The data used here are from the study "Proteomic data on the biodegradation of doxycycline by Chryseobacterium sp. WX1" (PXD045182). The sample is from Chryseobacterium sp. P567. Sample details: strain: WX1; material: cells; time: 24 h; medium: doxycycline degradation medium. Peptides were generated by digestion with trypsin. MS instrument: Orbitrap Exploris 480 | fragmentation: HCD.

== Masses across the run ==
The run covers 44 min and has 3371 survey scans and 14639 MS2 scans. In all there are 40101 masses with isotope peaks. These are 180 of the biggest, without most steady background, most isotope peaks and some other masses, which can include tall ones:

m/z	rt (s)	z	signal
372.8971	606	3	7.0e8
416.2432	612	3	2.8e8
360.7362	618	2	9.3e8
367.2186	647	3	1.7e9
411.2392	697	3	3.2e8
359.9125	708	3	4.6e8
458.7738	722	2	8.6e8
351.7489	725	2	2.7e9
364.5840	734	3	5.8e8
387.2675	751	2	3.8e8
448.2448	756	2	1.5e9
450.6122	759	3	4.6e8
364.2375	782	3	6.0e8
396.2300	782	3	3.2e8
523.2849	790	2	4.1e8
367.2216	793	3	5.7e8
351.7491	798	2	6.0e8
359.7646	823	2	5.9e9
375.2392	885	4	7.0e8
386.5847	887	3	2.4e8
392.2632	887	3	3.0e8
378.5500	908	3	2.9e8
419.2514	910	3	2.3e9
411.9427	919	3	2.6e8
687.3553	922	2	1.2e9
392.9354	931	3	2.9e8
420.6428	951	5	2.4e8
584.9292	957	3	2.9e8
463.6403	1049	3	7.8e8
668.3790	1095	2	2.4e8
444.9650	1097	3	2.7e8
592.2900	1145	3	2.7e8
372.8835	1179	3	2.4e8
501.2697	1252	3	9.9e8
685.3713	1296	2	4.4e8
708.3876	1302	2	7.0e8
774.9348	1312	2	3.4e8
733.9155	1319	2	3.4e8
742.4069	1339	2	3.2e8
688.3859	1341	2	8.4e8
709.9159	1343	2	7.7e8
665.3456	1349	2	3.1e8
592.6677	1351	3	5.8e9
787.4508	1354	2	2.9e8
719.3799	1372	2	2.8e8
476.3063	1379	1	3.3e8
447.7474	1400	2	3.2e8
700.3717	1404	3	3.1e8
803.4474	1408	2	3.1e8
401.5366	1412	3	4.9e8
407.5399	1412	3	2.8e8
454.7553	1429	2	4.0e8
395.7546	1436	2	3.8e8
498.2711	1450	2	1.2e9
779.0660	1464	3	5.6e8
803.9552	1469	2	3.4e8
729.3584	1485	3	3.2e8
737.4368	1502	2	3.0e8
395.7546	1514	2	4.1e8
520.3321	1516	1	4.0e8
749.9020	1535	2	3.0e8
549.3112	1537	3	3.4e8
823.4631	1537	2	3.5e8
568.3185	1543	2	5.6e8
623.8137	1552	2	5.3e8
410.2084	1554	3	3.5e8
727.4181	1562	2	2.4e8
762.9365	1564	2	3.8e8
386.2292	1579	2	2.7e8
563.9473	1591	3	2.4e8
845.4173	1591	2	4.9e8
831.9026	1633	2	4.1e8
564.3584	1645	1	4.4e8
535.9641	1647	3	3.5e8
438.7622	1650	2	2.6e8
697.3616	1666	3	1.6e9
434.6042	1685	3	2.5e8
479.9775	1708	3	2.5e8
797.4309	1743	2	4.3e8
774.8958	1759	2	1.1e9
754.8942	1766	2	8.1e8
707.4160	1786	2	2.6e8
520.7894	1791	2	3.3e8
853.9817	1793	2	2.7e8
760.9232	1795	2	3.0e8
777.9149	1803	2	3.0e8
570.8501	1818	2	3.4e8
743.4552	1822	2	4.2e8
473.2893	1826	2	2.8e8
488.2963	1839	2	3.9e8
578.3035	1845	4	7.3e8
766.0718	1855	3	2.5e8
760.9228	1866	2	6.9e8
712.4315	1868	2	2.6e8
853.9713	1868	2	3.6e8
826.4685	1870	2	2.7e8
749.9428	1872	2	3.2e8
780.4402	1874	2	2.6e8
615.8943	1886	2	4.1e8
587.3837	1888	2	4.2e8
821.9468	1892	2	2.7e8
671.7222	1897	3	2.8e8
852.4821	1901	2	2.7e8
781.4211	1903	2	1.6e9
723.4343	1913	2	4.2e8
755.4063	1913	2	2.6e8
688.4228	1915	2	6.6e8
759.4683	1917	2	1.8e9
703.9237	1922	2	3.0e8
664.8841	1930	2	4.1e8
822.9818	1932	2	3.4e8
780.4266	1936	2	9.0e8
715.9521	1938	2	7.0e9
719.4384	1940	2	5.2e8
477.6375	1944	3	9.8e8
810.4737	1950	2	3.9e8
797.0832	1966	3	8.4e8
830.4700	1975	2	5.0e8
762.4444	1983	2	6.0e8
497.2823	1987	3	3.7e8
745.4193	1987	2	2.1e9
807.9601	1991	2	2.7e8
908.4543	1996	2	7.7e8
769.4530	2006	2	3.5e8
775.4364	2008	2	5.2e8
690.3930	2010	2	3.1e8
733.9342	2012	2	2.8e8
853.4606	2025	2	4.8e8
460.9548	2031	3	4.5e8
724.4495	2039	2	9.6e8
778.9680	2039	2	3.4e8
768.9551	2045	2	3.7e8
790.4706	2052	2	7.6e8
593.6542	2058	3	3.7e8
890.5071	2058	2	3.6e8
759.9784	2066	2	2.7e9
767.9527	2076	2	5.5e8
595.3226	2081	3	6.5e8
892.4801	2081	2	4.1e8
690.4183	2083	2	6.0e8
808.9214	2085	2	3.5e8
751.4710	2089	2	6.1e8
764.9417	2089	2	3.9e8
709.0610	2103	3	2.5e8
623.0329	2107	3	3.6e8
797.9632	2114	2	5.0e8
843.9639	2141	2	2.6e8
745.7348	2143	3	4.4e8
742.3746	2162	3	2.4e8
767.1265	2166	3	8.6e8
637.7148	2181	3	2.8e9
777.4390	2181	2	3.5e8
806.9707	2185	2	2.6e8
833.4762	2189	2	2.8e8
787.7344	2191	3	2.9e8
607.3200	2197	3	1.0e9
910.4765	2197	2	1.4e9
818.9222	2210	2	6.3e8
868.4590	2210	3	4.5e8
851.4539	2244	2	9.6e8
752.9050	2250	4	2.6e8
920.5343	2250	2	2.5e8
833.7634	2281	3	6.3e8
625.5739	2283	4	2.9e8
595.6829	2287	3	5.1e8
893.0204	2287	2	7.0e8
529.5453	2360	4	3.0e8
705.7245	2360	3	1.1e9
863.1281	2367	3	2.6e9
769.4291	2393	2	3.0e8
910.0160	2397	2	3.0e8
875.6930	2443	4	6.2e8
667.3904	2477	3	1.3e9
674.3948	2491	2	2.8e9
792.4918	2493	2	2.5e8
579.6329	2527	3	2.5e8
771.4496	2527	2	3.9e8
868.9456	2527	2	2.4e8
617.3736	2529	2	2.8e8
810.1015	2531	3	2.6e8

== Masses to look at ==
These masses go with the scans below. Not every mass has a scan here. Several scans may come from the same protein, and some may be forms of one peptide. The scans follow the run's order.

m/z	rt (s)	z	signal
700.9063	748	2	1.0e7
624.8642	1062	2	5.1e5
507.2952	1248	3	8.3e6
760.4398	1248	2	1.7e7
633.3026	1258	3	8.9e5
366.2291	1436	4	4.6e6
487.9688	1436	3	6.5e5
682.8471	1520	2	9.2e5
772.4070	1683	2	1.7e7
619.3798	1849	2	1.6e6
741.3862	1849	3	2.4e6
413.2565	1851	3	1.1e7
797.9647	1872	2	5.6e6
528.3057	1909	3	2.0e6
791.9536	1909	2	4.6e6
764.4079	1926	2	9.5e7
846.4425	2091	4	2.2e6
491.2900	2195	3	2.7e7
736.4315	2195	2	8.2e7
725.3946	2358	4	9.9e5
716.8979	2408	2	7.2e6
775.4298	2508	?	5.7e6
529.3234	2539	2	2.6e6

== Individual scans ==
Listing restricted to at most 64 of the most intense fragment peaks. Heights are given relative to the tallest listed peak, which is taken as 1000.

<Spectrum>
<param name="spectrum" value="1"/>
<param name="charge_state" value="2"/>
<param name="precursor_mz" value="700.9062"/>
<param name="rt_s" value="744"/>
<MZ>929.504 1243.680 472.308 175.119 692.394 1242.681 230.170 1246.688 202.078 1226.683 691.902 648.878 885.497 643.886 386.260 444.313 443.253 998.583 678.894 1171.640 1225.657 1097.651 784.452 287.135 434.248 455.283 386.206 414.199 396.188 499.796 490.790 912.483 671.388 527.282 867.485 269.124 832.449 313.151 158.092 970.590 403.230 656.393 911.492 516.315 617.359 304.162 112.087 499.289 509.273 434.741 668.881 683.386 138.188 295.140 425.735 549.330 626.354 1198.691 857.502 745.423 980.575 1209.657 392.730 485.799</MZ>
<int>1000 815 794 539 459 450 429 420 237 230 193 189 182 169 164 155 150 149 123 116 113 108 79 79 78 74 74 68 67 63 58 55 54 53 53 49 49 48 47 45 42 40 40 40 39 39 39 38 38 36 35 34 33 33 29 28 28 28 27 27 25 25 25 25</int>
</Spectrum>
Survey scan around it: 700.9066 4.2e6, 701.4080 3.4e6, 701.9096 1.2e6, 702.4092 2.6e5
Hits:
1. NK[+229.1629]PSQTIVER (99%)
From: Glycerol-3-phosphate cytidylyltransferase (EG352_00290, A0A1Z3VYK0, Chryseobacterium indologenes)
Fragment ions: 112.087 is R-NH3 immonium, 158.092 is y1-NH3, 175.119 is y1, 230.170 is tag ion, 287.135 is y2-NH3, 295.140 is internal PSQ-H2O, 304.162 is y2, 313.151 is internal PSQ, 386.206 is y3-NH3, 392.730 is b5²⁺, 403.230 is y3, 414.199 is internal PSQT, 434.248 is b6-H2O²⁺, 434.741 is b6-NH3²⁺, 443.253 is b6²⁺, 444.313 is a2, 455.283 is b2-NH3, 472.308 is b2, 490.790 is b7-H2O²⁺, 499.289 is y4-NH3, 499.796 is b7²⁺, 516.315 is y4, 527.282 is internal PSQTI, 549.330 is b8²⁺, 617.359 is y5, 626.354 is internal PSQTIV, 643.886 is y9²⁺, 656.393 is b4, 691.902 is p-H2O²⁺, 692.394 is p-NH3²⁺, 745.423 is y6, 784.452 is b5, 832.449 is y7, 857.502 is a6, 867.485 is b6-H2O, 885.497 is b6, 911.492 is y8-H2O, 912.483 is y8-NH3, 929.504 is y8, 970.590 is a7, 980.575 is b7-H2O, 998.583 is b7, 1097.651 is b8, 1209.657 is b9-NH3, 1226.683 is b9

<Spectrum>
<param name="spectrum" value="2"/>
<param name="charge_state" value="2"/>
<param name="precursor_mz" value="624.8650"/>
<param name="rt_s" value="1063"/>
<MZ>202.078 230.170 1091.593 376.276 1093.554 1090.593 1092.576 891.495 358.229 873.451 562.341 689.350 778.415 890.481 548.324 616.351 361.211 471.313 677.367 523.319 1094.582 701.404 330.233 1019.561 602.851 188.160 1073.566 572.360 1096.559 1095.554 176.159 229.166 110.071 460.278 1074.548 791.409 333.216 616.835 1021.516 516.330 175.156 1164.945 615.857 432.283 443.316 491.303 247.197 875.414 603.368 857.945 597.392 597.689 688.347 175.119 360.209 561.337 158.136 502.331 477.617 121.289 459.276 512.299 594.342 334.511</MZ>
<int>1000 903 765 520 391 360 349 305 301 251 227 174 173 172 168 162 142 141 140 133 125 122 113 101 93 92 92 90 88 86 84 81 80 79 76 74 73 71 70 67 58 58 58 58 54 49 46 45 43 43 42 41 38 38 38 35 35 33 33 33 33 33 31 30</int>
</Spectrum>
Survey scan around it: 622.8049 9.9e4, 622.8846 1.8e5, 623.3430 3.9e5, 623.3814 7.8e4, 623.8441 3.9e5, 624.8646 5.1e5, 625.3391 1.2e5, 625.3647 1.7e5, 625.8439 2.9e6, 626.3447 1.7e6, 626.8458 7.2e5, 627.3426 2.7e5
Hits:
1. [+229.1629]-QLTEGDK[+229.1629] (99%)
From: Carboxyl-terminal protease (AOB46_11605, A0A0N0ZWD1, Chryseobacterium indologenes)
Fragment ions: 230.170 is tag ion, 330.233 is a1, 358.229 is b1, 376.276 is y1, 443.316 is a2, 471.313 is b2, 491.303 is y2, 548.324 is y3, 572.360 is b3, 615.857 is p-H2O²⁺, 616.351 is p-NH3²⁺, 677.367 is y4, 701.404 is b4, 778.415 is y5, 873.451 is b6, 891.495 is y6

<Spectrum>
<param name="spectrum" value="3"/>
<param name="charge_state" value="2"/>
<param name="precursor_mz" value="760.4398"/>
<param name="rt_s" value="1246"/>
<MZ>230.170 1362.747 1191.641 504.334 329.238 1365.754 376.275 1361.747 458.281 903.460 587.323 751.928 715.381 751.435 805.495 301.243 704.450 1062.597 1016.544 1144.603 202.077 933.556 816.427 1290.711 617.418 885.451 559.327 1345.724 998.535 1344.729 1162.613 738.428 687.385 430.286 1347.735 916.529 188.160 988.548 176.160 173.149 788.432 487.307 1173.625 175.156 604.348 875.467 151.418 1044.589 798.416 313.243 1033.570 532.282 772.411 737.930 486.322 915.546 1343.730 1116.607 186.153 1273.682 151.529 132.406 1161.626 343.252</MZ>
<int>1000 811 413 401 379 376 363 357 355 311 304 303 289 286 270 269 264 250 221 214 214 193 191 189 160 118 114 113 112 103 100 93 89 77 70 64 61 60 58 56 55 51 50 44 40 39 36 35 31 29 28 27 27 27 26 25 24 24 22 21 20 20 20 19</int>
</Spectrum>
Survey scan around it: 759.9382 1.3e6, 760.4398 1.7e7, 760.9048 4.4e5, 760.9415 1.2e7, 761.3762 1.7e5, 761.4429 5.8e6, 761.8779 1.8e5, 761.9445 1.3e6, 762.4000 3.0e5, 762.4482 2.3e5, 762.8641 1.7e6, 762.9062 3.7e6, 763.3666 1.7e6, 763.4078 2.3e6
Hits:
1. [+229.1629]-VEEQTSIQK[+229.1629] (99%)
From: a variant or close relative of Nucleotidyltransferase (EU348_10155, A0A411DME7, Chryseobacterium indologenes)
Fragment ions: 230.170 is tag ion, 301.243 is a1, 329.238 is b1, 376.275 is y1, 430.286 is a2, 458.281 is b2, 486.322 is y2-H2O, 487.307 is y2-NH3, 504.334 is y2, 559.327 is a3, 587.323 is b3, 617.418 is y3, 687.385 is a4, 704.450 is y4, 715.381 is b4, 751.435 is p-H2O²⁺, 751.928 is p-NH3²⁺, 788.432 is a5, 798.416 is b5-H2O, 805.495 is y5, 816.427 is b5, 875.467 is a6, 885.451 is b6-H2O, 903.460 is b6, 915.546 is y6-H2O, 916.529 is y6-NH3, 933.556 is y6, 988.548 is a7, 998.535 is b7-H2O, 1016.544 is b7, 1044.589 is y7-H2O, 1062.597 is y7, 1116.607 is a8, 1144.603 is b8, 1173.625 is y8-H2O, 1191.641 is y8

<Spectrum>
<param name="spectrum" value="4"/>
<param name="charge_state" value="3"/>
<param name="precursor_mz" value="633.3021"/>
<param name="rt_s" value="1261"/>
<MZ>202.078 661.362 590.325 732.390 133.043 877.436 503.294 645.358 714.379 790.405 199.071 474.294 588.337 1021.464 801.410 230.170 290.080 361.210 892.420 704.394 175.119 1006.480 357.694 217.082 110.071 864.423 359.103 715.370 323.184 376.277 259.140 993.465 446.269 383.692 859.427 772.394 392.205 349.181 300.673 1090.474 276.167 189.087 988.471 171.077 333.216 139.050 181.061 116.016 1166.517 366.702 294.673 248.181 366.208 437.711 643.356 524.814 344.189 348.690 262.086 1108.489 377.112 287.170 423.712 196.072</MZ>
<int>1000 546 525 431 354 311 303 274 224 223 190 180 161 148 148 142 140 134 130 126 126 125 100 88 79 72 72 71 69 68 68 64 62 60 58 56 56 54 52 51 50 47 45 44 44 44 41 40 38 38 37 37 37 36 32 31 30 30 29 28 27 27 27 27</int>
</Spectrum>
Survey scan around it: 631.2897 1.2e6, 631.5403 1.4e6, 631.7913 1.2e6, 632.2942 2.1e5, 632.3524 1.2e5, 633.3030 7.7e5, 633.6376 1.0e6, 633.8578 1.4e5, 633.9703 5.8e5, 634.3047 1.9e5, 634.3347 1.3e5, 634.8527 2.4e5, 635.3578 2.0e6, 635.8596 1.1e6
Hits:
1. [+229.1629]-MINGSC[+57.0215]ESEASGGITR (99%)
From: nicotinate-nucleotide diphosphorylase (carboxylating) (nadC, A0A411DR94, Chryseobacterium indologenes)
Fragment ions: 133.043 is C(cam) immonium, 175.119 is y1, 189.087 is internal ES-CO, 199.071 is internal ES-H2O, 217.082 is internal ES, 230.170 is tag ion, 259.140 is y2-NH3, 262.086 is internal C[+57.0215]E-CO, 276.167 is y2, 290.080 is internal C[+57.0215]E, 333.216 is a1, 359.103 is internal SC[+57.0215]E-H2O, 361.210 is b1, 377.112 is internal SC[+57.0215]E, 446.269 is y4, 474.294 is b2, 503.294 is y5, 588.337 is b3, 590.325 is y6, 643.356 is y7-H2O, 645.358 is b4, 661.362 is y7, 704.394 is a5, 714.379 is b5-H2O, 715.370 is b5-NH3, 732.390 is b5, 772.394 is y8-H2O, 790.405 is y8, 859.427 is y9-H2O, 864.423 is a6, 877.436 is y9, 892.420 is b6, 988.471 is y10-H2O, 993.465 is a7, 1006.480 is y10, 1021.464 is b7, 1108.489 is b8, 1166.517 is y11

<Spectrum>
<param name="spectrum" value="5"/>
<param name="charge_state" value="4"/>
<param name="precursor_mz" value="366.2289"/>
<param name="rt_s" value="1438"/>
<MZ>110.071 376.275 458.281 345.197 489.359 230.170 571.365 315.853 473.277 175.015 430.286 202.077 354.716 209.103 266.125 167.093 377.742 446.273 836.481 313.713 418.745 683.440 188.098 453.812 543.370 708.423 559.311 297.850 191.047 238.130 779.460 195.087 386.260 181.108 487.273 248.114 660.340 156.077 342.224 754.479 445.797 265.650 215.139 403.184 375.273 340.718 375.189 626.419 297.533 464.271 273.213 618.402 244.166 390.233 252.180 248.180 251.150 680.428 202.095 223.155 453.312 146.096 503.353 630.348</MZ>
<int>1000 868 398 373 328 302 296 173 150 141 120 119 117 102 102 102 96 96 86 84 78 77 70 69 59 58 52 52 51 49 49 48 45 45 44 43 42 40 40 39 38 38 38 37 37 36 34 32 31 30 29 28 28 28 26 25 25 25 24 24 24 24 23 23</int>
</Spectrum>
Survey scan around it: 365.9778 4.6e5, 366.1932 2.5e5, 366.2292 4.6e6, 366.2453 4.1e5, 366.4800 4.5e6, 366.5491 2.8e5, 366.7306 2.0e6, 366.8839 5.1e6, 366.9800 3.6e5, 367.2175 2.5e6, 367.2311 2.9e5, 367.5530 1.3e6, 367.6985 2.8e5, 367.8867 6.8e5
Hits:
1. [+229.1629]-DLLHAGHIK[+229.1629] (99%)
From: Glycerol-3-phosphate cytidylyltransferase (EG352_00290, A0A1Z3VYK0, Chryseobacterium indologenes)
Fragment ions: 110.071 is H immonium, 167.093 is internal GH-CO, 181.108 is internal HA-CO, 195.087 is internal GH, 209.103 is internal HA, 223.155 is internal LH-CO, 230.170 is tag ion, 251.150 is internal LH, 266.125 is internal HAG, 297.850 is y6³⁺, 313.713 is y3²⁺, 342.224 is y4²⁺, 345.197 is b1, 354.716 is b4²⁺, 376.275 is y1, 377.742 is y5²⁺, 390.233 is b5²⁺, 403.184 is internal HAGH, 418.745 is b6²⁺, 430.286 is a2, 446.273 is y6²⁺, 458.281 is b2, 487.273 is b7²⁺, 489.359 is y2, 543.370 is a3, 571.365 is b3, 626.419 is y3, 680.428 is a4, 683.440 is y4, 708.423 is b4, 754.479 is y5, 779.460 is b5, 836.481 is b6

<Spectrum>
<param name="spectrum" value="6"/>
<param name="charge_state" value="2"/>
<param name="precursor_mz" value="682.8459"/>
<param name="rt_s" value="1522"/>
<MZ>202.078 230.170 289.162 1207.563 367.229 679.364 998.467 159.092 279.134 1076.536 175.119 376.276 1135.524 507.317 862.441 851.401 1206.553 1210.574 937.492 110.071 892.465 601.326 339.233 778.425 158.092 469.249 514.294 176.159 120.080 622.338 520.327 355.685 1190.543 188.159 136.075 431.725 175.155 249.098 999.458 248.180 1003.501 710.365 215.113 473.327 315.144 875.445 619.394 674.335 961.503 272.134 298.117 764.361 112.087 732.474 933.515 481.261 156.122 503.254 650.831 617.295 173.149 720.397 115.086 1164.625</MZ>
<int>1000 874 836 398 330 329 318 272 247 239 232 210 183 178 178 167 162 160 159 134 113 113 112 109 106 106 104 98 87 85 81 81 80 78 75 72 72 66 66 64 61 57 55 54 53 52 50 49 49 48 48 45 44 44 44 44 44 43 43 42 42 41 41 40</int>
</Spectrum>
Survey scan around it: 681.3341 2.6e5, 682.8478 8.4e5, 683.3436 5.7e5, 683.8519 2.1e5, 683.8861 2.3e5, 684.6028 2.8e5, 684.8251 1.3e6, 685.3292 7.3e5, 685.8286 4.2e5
Hits:
1. [+229.1629]-HFSFNVDGGR (99%)
From: UvrABC system protein A (uvrA, A0AAD0YZV7, Chryseobacterium indologenes)
Fragment ions: 110.071 is H immonium, 112.087 is R-NH3 immonium, 120.080 is F immonium, 158.092 is y1-NH3, 175.119 is y1, 215.113 is y2-NH3, 230.170 is tag ion, 272.134 is y3-NH3, 289.162 is y3, 339.233 is a1, 367.229 is b1, 431.725 is b5²⁺, 481.261 is b6²⁺, 503.254 is y5, 514.294 is b2, 601.326 is b3, 617.295 is y6, 674.335 is p-NH3²⁺, 764.361 is y7, 851.401 is y8, 862.441 is b5, 933.515 is a6, 961.503 is b6, 998.467 is y9, 1076.536 is b7

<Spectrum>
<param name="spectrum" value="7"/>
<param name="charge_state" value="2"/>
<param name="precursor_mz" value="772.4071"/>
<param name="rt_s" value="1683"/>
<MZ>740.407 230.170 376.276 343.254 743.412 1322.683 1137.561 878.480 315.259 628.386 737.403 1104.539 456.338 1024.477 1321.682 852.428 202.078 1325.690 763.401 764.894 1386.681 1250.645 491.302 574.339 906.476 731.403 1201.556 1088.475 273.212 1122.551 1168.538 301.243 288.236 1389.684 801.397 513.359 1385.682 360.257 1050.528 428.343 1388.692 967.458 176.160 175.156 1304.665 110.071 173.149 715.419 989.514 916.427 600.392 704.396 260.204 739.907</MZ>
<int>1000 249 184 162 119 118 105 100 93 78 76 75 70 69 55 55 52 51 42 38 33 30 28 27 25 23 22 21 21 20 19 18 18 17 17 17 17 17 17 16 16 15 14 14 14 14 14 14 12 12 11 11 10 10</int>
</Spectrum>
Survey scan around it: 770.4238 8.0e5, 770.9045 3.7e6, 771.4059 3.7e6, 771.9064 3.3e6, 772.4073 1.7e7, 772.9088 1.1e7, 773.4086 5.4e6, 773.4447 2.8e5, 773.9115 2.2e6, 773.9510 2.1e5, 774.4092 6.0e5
Hits:
1. [+229.1629]-IIGDDYM[+15.9949]DK[+229.1629] (99%)
From: a variant or close relative of Glycerol-3-phosphate cytidylyltransferase (EG352_00290, A0A1Z3VYK0, Chryseobacterium indologenes)
Fragment ions: 230.170 is tag ion, 315.259 is a1, 343.254 is b1, 376.276 is y1, 428.343 is a2, 456.338 is b2, 491.302 is y2, 513.359 is b3, 574.339 is y3-CH4SO, 600.392 is a4, 628.386 is b4, 715.419 is a5, 737.403 is y4-CH4SO, 740.407 is p-CH4SO²⁺, 743.412 is b5, 763.401 is p-H2O²⁺, 801.397 is y4, 852.428 is y5-CH4SO, 878.480 is a6, 906.476 is b6, 916.427 is y5, 967.458 is y6-CH4SO, 989.514 is b7-CH4SO, 1024.477 is y7-CH4SO, 1088.475 is y7, 1104.539 is b8-CH4SO, 1137.561 is y8-CH4SO, 1168.538 is b8, 1201.556 is y8

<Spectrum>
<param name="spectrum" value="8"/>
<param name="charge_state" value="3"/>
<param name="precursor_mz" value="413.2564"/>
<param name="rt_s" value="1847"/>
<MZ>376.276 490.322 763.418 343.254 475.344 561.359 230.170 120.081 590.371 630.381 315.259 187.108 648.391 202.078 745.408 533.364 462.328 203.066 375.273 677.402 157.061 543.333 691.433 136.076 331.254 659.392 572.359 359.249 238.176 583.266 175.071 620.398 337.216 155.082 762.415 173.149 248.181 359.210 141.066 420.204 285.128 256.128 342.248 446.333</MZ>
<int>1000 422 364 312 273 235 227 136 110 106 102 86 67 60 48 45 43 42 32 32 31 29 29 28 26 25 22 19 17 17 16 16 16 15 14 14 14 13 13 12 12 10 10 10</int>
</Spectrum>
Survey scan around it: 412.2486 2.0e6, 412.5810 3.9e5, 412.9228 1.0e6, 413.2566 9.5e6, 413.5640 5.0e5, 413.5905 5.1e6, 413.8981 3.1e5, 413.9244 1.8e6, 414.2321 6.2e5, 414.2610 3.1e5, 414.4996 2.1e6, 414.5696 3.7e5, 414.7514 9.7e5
Hits:
1. [+229.1629]-IFASDVK[+229.1629] (95%)
From: Uncharacterized protein (EU348_04485, A0A411DJB3, Chryseobacterium indologenes)
Fragment ions: 120.081 is F immonium, 175.071 is internal SD-CO, 203.066 is internal SD, 230.170 is tag ion, 238.176 is y2²⁺, 315.259 is a1, 343.254 is b1, 359.249 is y1-NH3, 376.276 is y1, 462.328 is a2, 475.344 is y2, 490.322 is b2, 533.364 is a3, 561.359 is b3, 572.359 is y3-H2O, 590.371 is y3, 620.398 is a4, 630.381 is b4-H2O, 648.391 is b4, 659.392 is y4-H2O, 677.402 is y4, 745.408 is b5-H2O, 763.418 is b5

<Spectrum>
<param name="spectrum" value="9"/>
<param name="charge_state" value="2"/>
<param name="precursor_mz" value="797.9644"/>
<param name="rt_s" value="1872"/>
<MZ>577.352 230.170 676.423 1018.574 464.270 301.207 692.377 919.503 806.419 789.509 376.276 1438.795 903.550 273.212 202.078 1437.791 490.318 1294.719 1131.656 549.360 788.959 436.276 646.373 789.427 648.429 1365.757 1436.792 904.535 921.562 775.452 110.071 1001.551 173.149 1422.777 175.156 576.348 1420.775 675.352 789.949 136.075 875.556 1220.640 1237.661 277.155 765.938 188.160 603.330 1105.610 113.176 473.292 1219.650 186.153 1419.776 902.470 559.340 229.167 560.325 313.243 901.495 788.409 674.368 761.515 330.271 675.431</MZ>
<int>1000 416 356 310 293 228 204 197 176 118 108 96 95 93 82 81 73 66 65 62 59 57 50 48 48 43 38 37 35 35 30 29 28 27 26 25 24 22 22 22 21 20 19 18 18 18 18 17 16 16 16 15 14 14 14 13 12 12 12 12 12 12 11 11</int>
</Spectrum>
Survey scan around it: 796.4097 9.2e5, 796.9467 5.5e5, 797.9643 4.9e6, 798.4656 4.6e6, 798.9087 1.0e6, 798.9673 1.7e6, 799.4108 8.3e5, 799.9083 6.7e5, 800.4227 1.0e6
Hits:
1. [+229.1629]-AYLVINN[+0.9840]SNK[+229.1629] (95%)
From: Uncharacterized protein (EU348_04485, A0A411DJB3, Chryseobacterium indologenes)
Fragment ions: 136.075 is Y immonium, 230.170 is tag ion, 273.212 is a1, 277.155 is internal YL, 301.207 is b1, 376.276 is y1, 436.276 is a2, 464.270 is b2, 473.292 is y2-NH3, 490.318 is y2, 549.360 is a3, 559.340 is b3-H2O, 560.325 is y3-NH3, 577.352 is b3, 648.429 is a4, 674.368 is y4-H2O, 675.352 is y4-NH3, 676.423 is b4, 692.377 is y4, 761.515 is a5, 788.409 is y5-H2O, 788.959 is p-H2O²⁺, 789.509 is b5, 806.419 is y5, 875.556 is a6, 901.495 is y6-H2O, 902.470 is y6-NH3, 903.550 is b6, 919.503 is y6, 1001.551 is b7-NH3, 1018.574 is b7, 1105.610 is b8, 1131.656 is y8, 1219.650 is b9, 1294.719 is y9

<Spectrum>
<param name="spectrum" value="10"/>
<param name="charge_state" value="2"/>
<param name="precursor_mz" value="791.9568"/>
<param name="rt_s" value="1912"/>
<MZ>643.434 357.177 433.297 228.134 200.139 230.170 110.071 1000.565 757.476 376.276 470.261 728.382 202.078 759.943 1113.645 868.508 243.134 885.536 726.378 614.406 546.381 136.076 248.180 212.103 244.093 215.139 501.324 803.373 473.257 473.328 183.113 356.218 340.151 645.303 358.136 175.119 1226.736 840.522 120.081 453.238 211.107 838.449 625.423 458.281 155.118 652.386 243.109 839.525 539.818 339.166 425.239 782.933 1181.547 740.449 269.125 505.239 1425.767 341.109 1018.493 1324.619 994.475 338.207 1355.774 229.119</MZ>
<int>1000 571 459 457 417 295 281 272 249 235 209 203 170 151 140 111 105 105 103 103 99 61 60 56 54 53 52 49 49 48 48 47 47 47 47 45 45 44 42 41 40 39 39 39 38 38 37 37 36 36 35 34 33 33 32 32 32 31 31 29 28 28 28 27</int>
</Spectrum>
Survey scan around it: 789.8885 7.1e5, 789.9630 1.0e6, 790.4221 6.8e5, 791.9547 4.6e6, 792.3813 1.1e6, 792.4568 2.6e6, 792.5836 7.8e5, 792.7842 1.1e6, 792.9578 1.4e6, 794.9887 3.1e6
Hits:
1. NIELIDQNPIGK[+229.1629] (99%)
From: UvrABC system protein A (uvrA, A0AAD0YZV7, Chryseobacterium indologenes)
Fragment ions: 200.139 is a2, 211.107 is b2-NH3, 212.103 is internal NP, 215.139 is internal IE-CO, 228.134 is b2, 229.119 is internal ID, 230.170 is tag ion, 243.109 is internal QN, 243.134 is internal IE, 244.093 is internal DQ, 338.207 is internal IEL-H2O, 339.166 is b3-H2O, 340.151 is b3-NH3, 356.218 is internal IEL, 357.177 is b3, 358.136 is internal DQN, 376.276 is y1, 433.297 is y2, 453.238 is b4-NH3, 470.261 is b4, 546.381 is y3, 625.423 is y4-H2O, 643.434 is y4, 740.449 is y5-NH3, 757.476 is y5, 868.508 is y6-NH3, 885.536 is y6, 1000.565 is y7, 1113.645 is y8, 1226.736 is y9, 1355.774 is y10

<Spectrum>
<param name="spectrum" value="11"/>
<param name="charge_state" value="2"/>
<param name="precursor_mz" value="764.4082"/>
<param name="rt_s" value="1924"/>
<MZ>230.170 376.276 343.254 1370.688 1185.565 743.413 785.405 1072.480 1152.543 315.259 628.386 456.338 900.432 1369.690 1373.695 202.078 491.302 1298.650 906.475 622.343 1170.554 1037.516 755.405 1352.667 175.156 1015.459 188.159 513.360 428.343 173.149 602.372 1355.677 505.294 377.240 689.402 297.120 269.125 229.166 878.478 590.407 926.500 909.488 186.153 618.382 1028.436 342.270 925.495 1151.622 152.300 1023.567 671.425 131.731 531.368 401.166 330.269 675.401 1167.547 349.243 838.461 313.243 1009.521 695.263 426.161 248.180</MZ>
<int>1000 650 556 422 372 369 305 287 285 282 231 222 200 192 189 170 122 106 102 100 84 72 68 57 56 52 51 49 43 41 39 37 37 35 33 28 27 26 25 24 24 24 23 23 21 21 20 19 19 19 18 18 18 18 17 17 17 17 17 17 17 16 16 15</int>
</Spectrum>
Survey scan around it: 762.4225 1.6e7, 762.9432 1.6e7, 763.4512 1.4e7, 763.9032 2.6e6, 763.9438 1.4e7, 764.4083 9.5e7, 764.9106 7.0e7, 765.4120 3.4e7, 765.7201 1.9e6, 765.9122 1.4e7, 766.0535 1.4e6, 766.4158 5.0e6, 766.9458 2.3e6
Against scan 7, the neutral mass is about 16.00 Da lighter. Shared peaks include scan 7's b1, b2, b3, b4, b5, b6, y1 and y2. Shifted by that mass: scan 7's b8 to 1152.543, y4 to 785.405, y5 to 900.432, y7 to 1072.480, y8 to 1185.565.
Hits:
1. [+229.1629]-IIGDDYMDK[+229.1629] (99%)
From: a variant or close relative of Glycerol-3-phosphate cytidylyltransferase (EG352_00290, A0A1Z3VYK0, Chryseobacterium indologenes)
Fragment ions: 230.170 is tag ion, 315.259 is a1, 343.254 is b1, 376.276 is y1, 401.166 is internal IGDD, 428.343 is a2, 456.338 is b2, 491.302 is y2, 513.360 is b3, 622.343 is y3, 628.386 is b4, 743.413 is b5, 755.405 is p-H2O²⁺, 785.405 is y4, 878.478 is a6, 900.432 is y5, 906.475 is b6, 1009.521 is a7, 1015.459 is y6, 1037.516 is b7, 1072.480 is y7, 1152.543 is b8, 1167.547 is y8-H2O, 1185.565 is y8

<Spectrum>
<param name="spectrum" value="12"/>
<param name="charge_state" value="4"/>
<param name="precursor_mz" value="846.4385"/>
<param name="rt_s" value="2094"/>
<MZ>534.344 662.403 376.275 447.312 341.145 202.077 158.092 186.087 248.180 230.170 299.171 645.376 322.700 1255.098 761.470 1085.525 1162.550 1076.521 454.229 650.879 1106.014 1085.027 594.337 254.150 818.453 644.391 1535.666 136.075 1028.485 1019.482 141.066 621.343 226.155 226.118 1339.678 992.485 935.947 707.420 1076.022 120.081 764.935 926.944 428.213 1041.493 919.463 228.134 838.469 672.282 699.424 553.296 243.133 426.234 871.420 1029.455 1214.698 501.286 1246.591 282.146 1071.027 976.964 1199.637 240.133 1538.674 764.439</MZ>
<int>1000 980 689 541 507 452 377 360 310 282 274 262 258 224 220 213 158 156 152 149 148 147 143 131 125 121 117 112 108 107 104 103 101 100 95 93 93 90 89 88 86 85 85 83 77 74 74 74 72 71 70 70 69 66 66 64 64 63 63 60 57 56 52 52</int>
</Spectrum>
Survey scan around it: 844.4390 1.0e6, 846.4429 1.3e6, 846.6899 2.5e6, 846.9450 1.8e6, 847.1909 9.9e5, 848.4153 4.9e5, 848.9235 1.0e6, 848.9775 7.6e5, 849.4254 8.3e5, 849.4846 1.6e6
Hits:
1. [+229.1629]-NALEEDIQDGDHSTLSTIPQDLVQSAK[+229.1629] (90%)
From: nicotinate-nucleotide diphosphorylase (carboxylating) (nadC, A0A411DR94, Chryseobacterium indologenes)
Fragment ions: 226.118 is internal PQ, 228.134 is internal VQ, 230.170 is tag ion, 243.133 is internal LE, 322.700 is y4-H2O²⁺, 341.145 is internal PQD, 376.275 is y1, 447.312 is y2, 454.229 is internal IPQD, 534.344 is y3, 553.296 is internal PQDLV, 644.391 is y4-H2O, 645.376 is y4-NH3, 662.403 is y4, 761.470 is y5, 1019.482 is b17-H2O²⁺, 1028.485 is b17²⁺, 1076.022 is b18-H2O²⁺, 1076.521 is b18-NH3²⁺, 1085.027 is b18²⁺, 1085.525 is b18²⁺ 13C, 1214.698 is y9, 1246.591 is b21-NH3²⁺, 1255.098 is b21²⁺

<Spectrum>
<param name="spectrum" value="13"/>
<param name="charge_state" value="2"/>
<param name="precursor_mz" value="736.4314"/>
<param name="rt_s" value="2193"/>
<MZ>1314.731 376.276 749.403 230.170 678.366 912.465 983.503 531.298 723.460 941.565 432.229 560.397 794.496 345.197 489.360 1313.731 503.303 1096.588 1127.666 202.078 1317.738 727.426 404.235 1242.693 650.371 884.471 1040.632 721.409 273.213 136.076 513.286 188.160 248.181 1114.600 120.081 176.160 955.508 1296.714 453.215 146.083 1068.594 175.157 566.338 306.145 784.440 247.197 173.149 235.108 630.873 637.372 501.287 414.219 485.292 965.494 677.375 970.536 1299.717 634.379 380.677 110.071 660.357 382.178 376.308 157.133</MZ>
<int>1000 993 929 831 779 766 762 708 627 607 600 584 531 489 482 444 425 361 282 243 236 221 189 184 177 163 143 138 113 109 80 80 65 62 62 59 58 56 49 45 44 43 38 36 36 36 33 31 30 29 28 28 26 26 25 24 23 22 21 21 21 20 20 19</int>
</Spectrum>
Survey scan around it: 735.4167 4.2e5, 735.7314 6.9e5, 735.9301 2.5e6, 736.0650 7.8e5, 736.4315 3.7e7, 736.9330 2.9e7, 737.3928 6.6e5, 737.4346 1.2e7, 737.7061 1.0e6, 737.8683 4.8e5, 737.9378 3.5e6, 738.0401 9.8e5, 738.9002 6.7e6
Hits:
1. [+229.1629]-DSVFAYAIK[+229.1629] (99%)
From: F0F1 ATP synthase subunit epsilon (EU348_11315, A0A411DN04, Chryseobacterium indologenes)
Fragment ions: 120.081 is F immonium, 136.076 is Y immonium, 230.170 is tag ion, 235.108 is internal AY, 306.145 is internal AYA, 345.197 is b1, 376.276 is y1, 382.178 is internal FAY, 404.235 is a2, 414.219 is b2-H2O, 432.229 is b2, 453.215 is internal FAYA, 489.360 is y2, 503.303 is a3, 513.286 is b3-H2O, 531.298 is b3, 560.397 is y3, 650.371 is a4, 660.357 is b4-H2O, 678.366 is b4, 721.409 is a5, 723.460 is y4, 727.426 is p-H2O²⁺, 749.403 is b5, 794.496 is y5, 884.471 is a6, 912.465 is b6, 941.565 is y6, 955.508 is a7, 965.494 is b7-H2O, 983.503 is b7, 1040.632 is y7, 1068.594 is a8, 1096.588 is b8, 1127.666 is y8

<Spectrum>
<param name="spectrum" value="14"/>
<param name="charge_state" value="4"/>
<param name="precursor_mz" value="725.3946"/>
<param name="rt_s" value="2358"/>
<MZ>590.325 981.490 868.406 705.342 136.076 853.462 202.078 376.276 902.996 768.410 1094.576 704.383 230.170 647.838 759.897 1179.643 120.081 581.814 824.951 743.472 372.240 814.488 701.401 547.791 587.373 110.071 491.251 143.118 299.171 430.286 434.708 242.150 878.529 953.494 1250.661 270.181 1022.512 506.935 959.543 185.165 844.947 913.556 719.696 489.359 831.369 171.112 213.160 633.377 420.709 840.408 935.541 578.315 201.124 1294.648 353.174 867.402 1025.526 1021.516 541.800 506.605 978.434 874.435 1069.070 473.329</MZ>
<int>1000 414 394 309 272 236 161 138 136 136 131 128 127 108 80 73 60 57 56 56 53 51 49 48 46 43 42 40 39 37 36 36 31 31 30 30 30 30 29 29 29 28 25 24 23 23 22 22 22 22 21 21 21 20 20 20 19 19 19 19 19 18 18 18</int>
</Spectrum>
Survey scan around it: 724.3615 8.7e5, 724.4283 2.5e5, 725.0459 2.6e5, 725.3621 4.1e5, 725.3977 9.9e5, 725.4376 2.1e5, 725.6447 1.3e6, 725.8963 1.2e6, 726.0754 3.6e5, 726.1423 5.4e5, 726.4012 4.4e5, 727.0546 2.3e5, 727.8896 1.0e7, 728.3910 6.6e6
Hits:
1. [+229.1629]-TVC[+57.0215]DYLIVGLQIDPSHDRPNK[+229.1629] (98%)
From: Glycerol-3-phosphate cytidylyltransferase (EG352_00290, A0A1Z3VYK0, Chryseobacterium indologenes)
Fragment ions: 110.071 is H immonium, 136.076 is Y immonium, 143.118 is internal GL-CO, 171.112 is internal GL, 185.165 is internal IV-CO, 213.160 is internal IV, 230.170 is tag ion, 242.150 is internal LQ, 270.181 is internal IVG, 299.171 is internal GLQ, 372.240 is y4²⁺, 376.276 is y1, 430.286 is b2, 541.800 is y7²⁺, 581.814 is y8-NH3²⁺, 587.373 is y3, 647.838 is y9²⁺, 704.383 is y10²⁺, 705.342 is b4, 743.472 is y4, 759.897 is y11-NH3²⁺, 768.410 is y11²⁺, 824.951 is y12²⁺, 840.408 is a5, 844.947 is y13-NH3²⁺, 853.462 is y13²⁺, 868.406 is b5, 902.996 is y14²⁺, 953.494 is a6, 959.543 is y15²⁺, 981.490 is b6, 1094.576 is b7, 1179.643 is y8, 1250.661 is b9

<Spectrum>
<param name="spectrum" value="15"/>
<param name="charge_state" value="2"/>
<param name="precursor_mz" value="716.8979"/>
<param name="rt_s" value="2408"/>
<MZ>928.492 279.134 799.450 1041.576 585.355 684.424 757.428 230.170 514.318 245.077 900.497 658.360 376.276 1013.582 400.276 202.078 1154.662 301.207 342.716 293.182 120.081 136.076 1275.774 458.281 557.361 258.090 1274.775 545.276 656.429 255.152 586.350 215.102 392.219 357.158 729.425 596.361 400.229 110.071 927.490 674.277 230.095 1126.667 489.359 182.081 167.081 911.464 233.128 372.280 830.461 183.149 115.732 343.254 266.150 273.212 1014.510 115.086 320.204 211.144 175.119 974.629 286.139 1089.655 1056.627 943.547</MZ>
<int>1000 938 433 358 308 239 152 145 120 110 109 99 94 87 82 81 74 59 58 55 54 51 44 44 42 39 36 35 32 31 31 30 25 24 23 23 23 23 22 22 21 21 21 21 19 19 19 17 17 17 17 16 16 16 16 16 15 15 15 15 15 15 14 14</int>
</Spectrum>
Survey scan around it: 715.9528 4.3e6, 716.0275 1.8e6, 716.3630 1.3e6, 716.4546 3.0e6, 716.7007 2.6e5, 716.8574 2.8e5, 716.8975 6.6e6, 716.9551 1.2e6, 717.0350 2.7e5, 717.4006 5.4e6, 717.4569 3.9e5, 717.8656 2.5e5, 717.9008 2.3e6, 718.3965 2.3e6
Hits:
1. [+229.1629]-AVNAVDEIIPY (99%)
From: Glycerol-3-phosphate cytidylyltransferase (EG352_00290, A0A1Z3VYK0, Chryseobacterium indologenes)
Fragment ions: 136.076 is Y immonium, 182.081 is y1, 183.149 is internal IP-CO, 211.144 is internal IP, 215.102 is internal VD, 230.170 is tag ion, 245.077 is internal DE, 273.212 is a1, 279.134 is y2, 286.139 is internal AVD, 301.207 is b1, 372.280 is a2, 392.219 is y3, 400.276 is b2, 514.318 is b3, 557.361 is a4, 585.355 is b4, 656.429 is a5, 684.424 is b5, 799.450 is b6, 900.497 is a7, 911.464 is b7-NH3, 928.492 is b7, 1013.582 is a8, 1041.576 is b8, 1126.667 is a9, 1154.662 is b9

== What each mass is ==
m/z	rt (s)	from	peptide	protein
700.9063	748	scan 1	NK[+229.1629]PSQTIVER	Glycerol-3-phosphate cytidylyltransferase (A0A1Z3VYK0)
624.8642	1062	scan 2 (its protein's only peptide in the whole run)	[+229.1629]-QLTEGDK[+229.1629]	Carboxyl-terminal protease (A0A0N0ZWD1) (rests on one peptide)
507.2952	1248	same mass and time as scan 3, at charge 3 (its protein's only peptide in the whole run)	[+229.1629]-VEEQTSIQK[+229.1629]	a variant or close relative of Nucleotidyltransferase (A0A411DME7) (rests on one peptide)
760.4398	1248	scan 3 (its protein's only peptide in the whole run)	[+229.1629]-VEEQTSIQK[+229.1629]	a variant or close relative of Nucleotidyltransferase (A0A411DME7) (rests on one peptide)
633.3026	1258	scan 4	[+229.1629]-MINGSC[+57.0215]ESEASGGITR	nadC
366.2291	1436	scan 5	[+229.1629]-DLLHAGHIK[+229.1629]	Glycerol-3-phosphate cytidylyltransferase (A0A1Z3VYK0)
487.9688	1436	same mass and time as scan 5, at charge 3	[+229.1629]-DLLHAGHIK[+229.1629]	Glycerol-3-phosphate cytidylyltransferase (A0A1Z3VYK0)
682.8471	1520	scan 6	[+229.1629]-HFSFNVDGGR	uvrA
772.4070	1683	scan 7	[+229.1629]-IIGDDYM[+15.9949]DK[+229.1629]	a variant or close relative of Glycerol-3-phosphate cytidylyltransferase (A0A1Z3VYK0)
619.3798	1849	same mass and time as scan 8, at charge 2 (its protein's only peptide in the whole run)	[+229.1629]-IFASDVK[+229.1629]	Uncharacterized protein (A0A411DJB3) (rests on one peptide)
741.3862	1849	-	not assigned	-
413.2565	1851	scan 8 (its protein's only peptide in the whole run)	[+229.1629]-IFASDVK[+229.1629]	Uncharacterized protein (A0A411DJB3) (rests on one peptide)
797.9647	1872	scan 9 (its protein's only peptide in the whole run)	[+229.1629]-AYLVINN[+0.9840]SNK[+229.1629]	Uncharacterized protein (A0A411DJB3) (rests on one peptide)
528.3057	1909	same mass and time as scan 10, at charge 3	NIELIDQNPIGK[+229.1629]	uvrA
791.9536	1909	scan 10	NIELIDQNPIGK[+229.1629]	uvrA
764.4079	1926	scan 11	[+229.1629]-IIGDDYMDK[+229.1629]	a variant or close relative of Glycerol-3-phosphate cytidylyltransferase (A0A1Z3VYK0)
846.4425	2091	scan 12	[+229.1629]-NALEEDIQDGDHSTLSTIPQDLVQSAK[+229.1629]	nadC
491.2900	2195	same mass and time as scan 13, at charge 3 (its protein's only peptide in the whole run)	[+229.1629]-DSVFAYAIK[+229.1629]	F0F1 ATP synthase subunit epsilon (A0A411DN04) (rests on one peptide)
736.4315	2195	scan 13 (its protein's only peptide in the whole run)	[+229.1629]-DSVFAYAIK[+229.1629]	F0F1 ATP synthase subunit epsilon (A0A411DN04) (rests on one peptide)
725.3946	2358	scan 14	[+229.1629]-TVC[+57.0215]DYLIVGLQIDPSHDRPNK[+229.1629]	Glycerol-3-phosphate cytidylyltransferase (A0A1Z3VYK0)
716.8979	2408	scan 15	[+229.1629]-AVNAVDEIIPY	Glycerol-3-phosphate cytidylyltransferase (A0A1Z3VYK0)
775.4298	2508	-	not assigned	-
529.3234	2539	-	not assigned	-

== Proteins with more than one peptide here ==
- Scans 1, 5, 7, 11, 14 and 15: 5 peptides of Glycerol-3-phosphate cytidylyltransferase (EG352_00290, A0A1Z3VYK0, Chryseobacterium indologenes) or of its close relatives.
- Scans 4 and 12: 2 peptides of nicotinate-nucleotide diphosphorylase (carboxylating) (nadC, A0A411DR94, Chryseobacterium indologenes). These scans cover residues 18-44 and 237-252 of its 286 residues.
- Scans 6 and 10: 2 peptides of UvrABC system protein A (uvrA, A0AAD0YZV7, Chryseobacterium indologenes). These scans cover residues 669-680 and 715-724 of its 930 residues.
- Scans 8 and 9: 2 peptides of Uncharacterized protein (EU348_04485, A0A411DJB3, Chryseobacterium indologenes). These scans cover residues 93-102 and 309-315 of its 352 residues.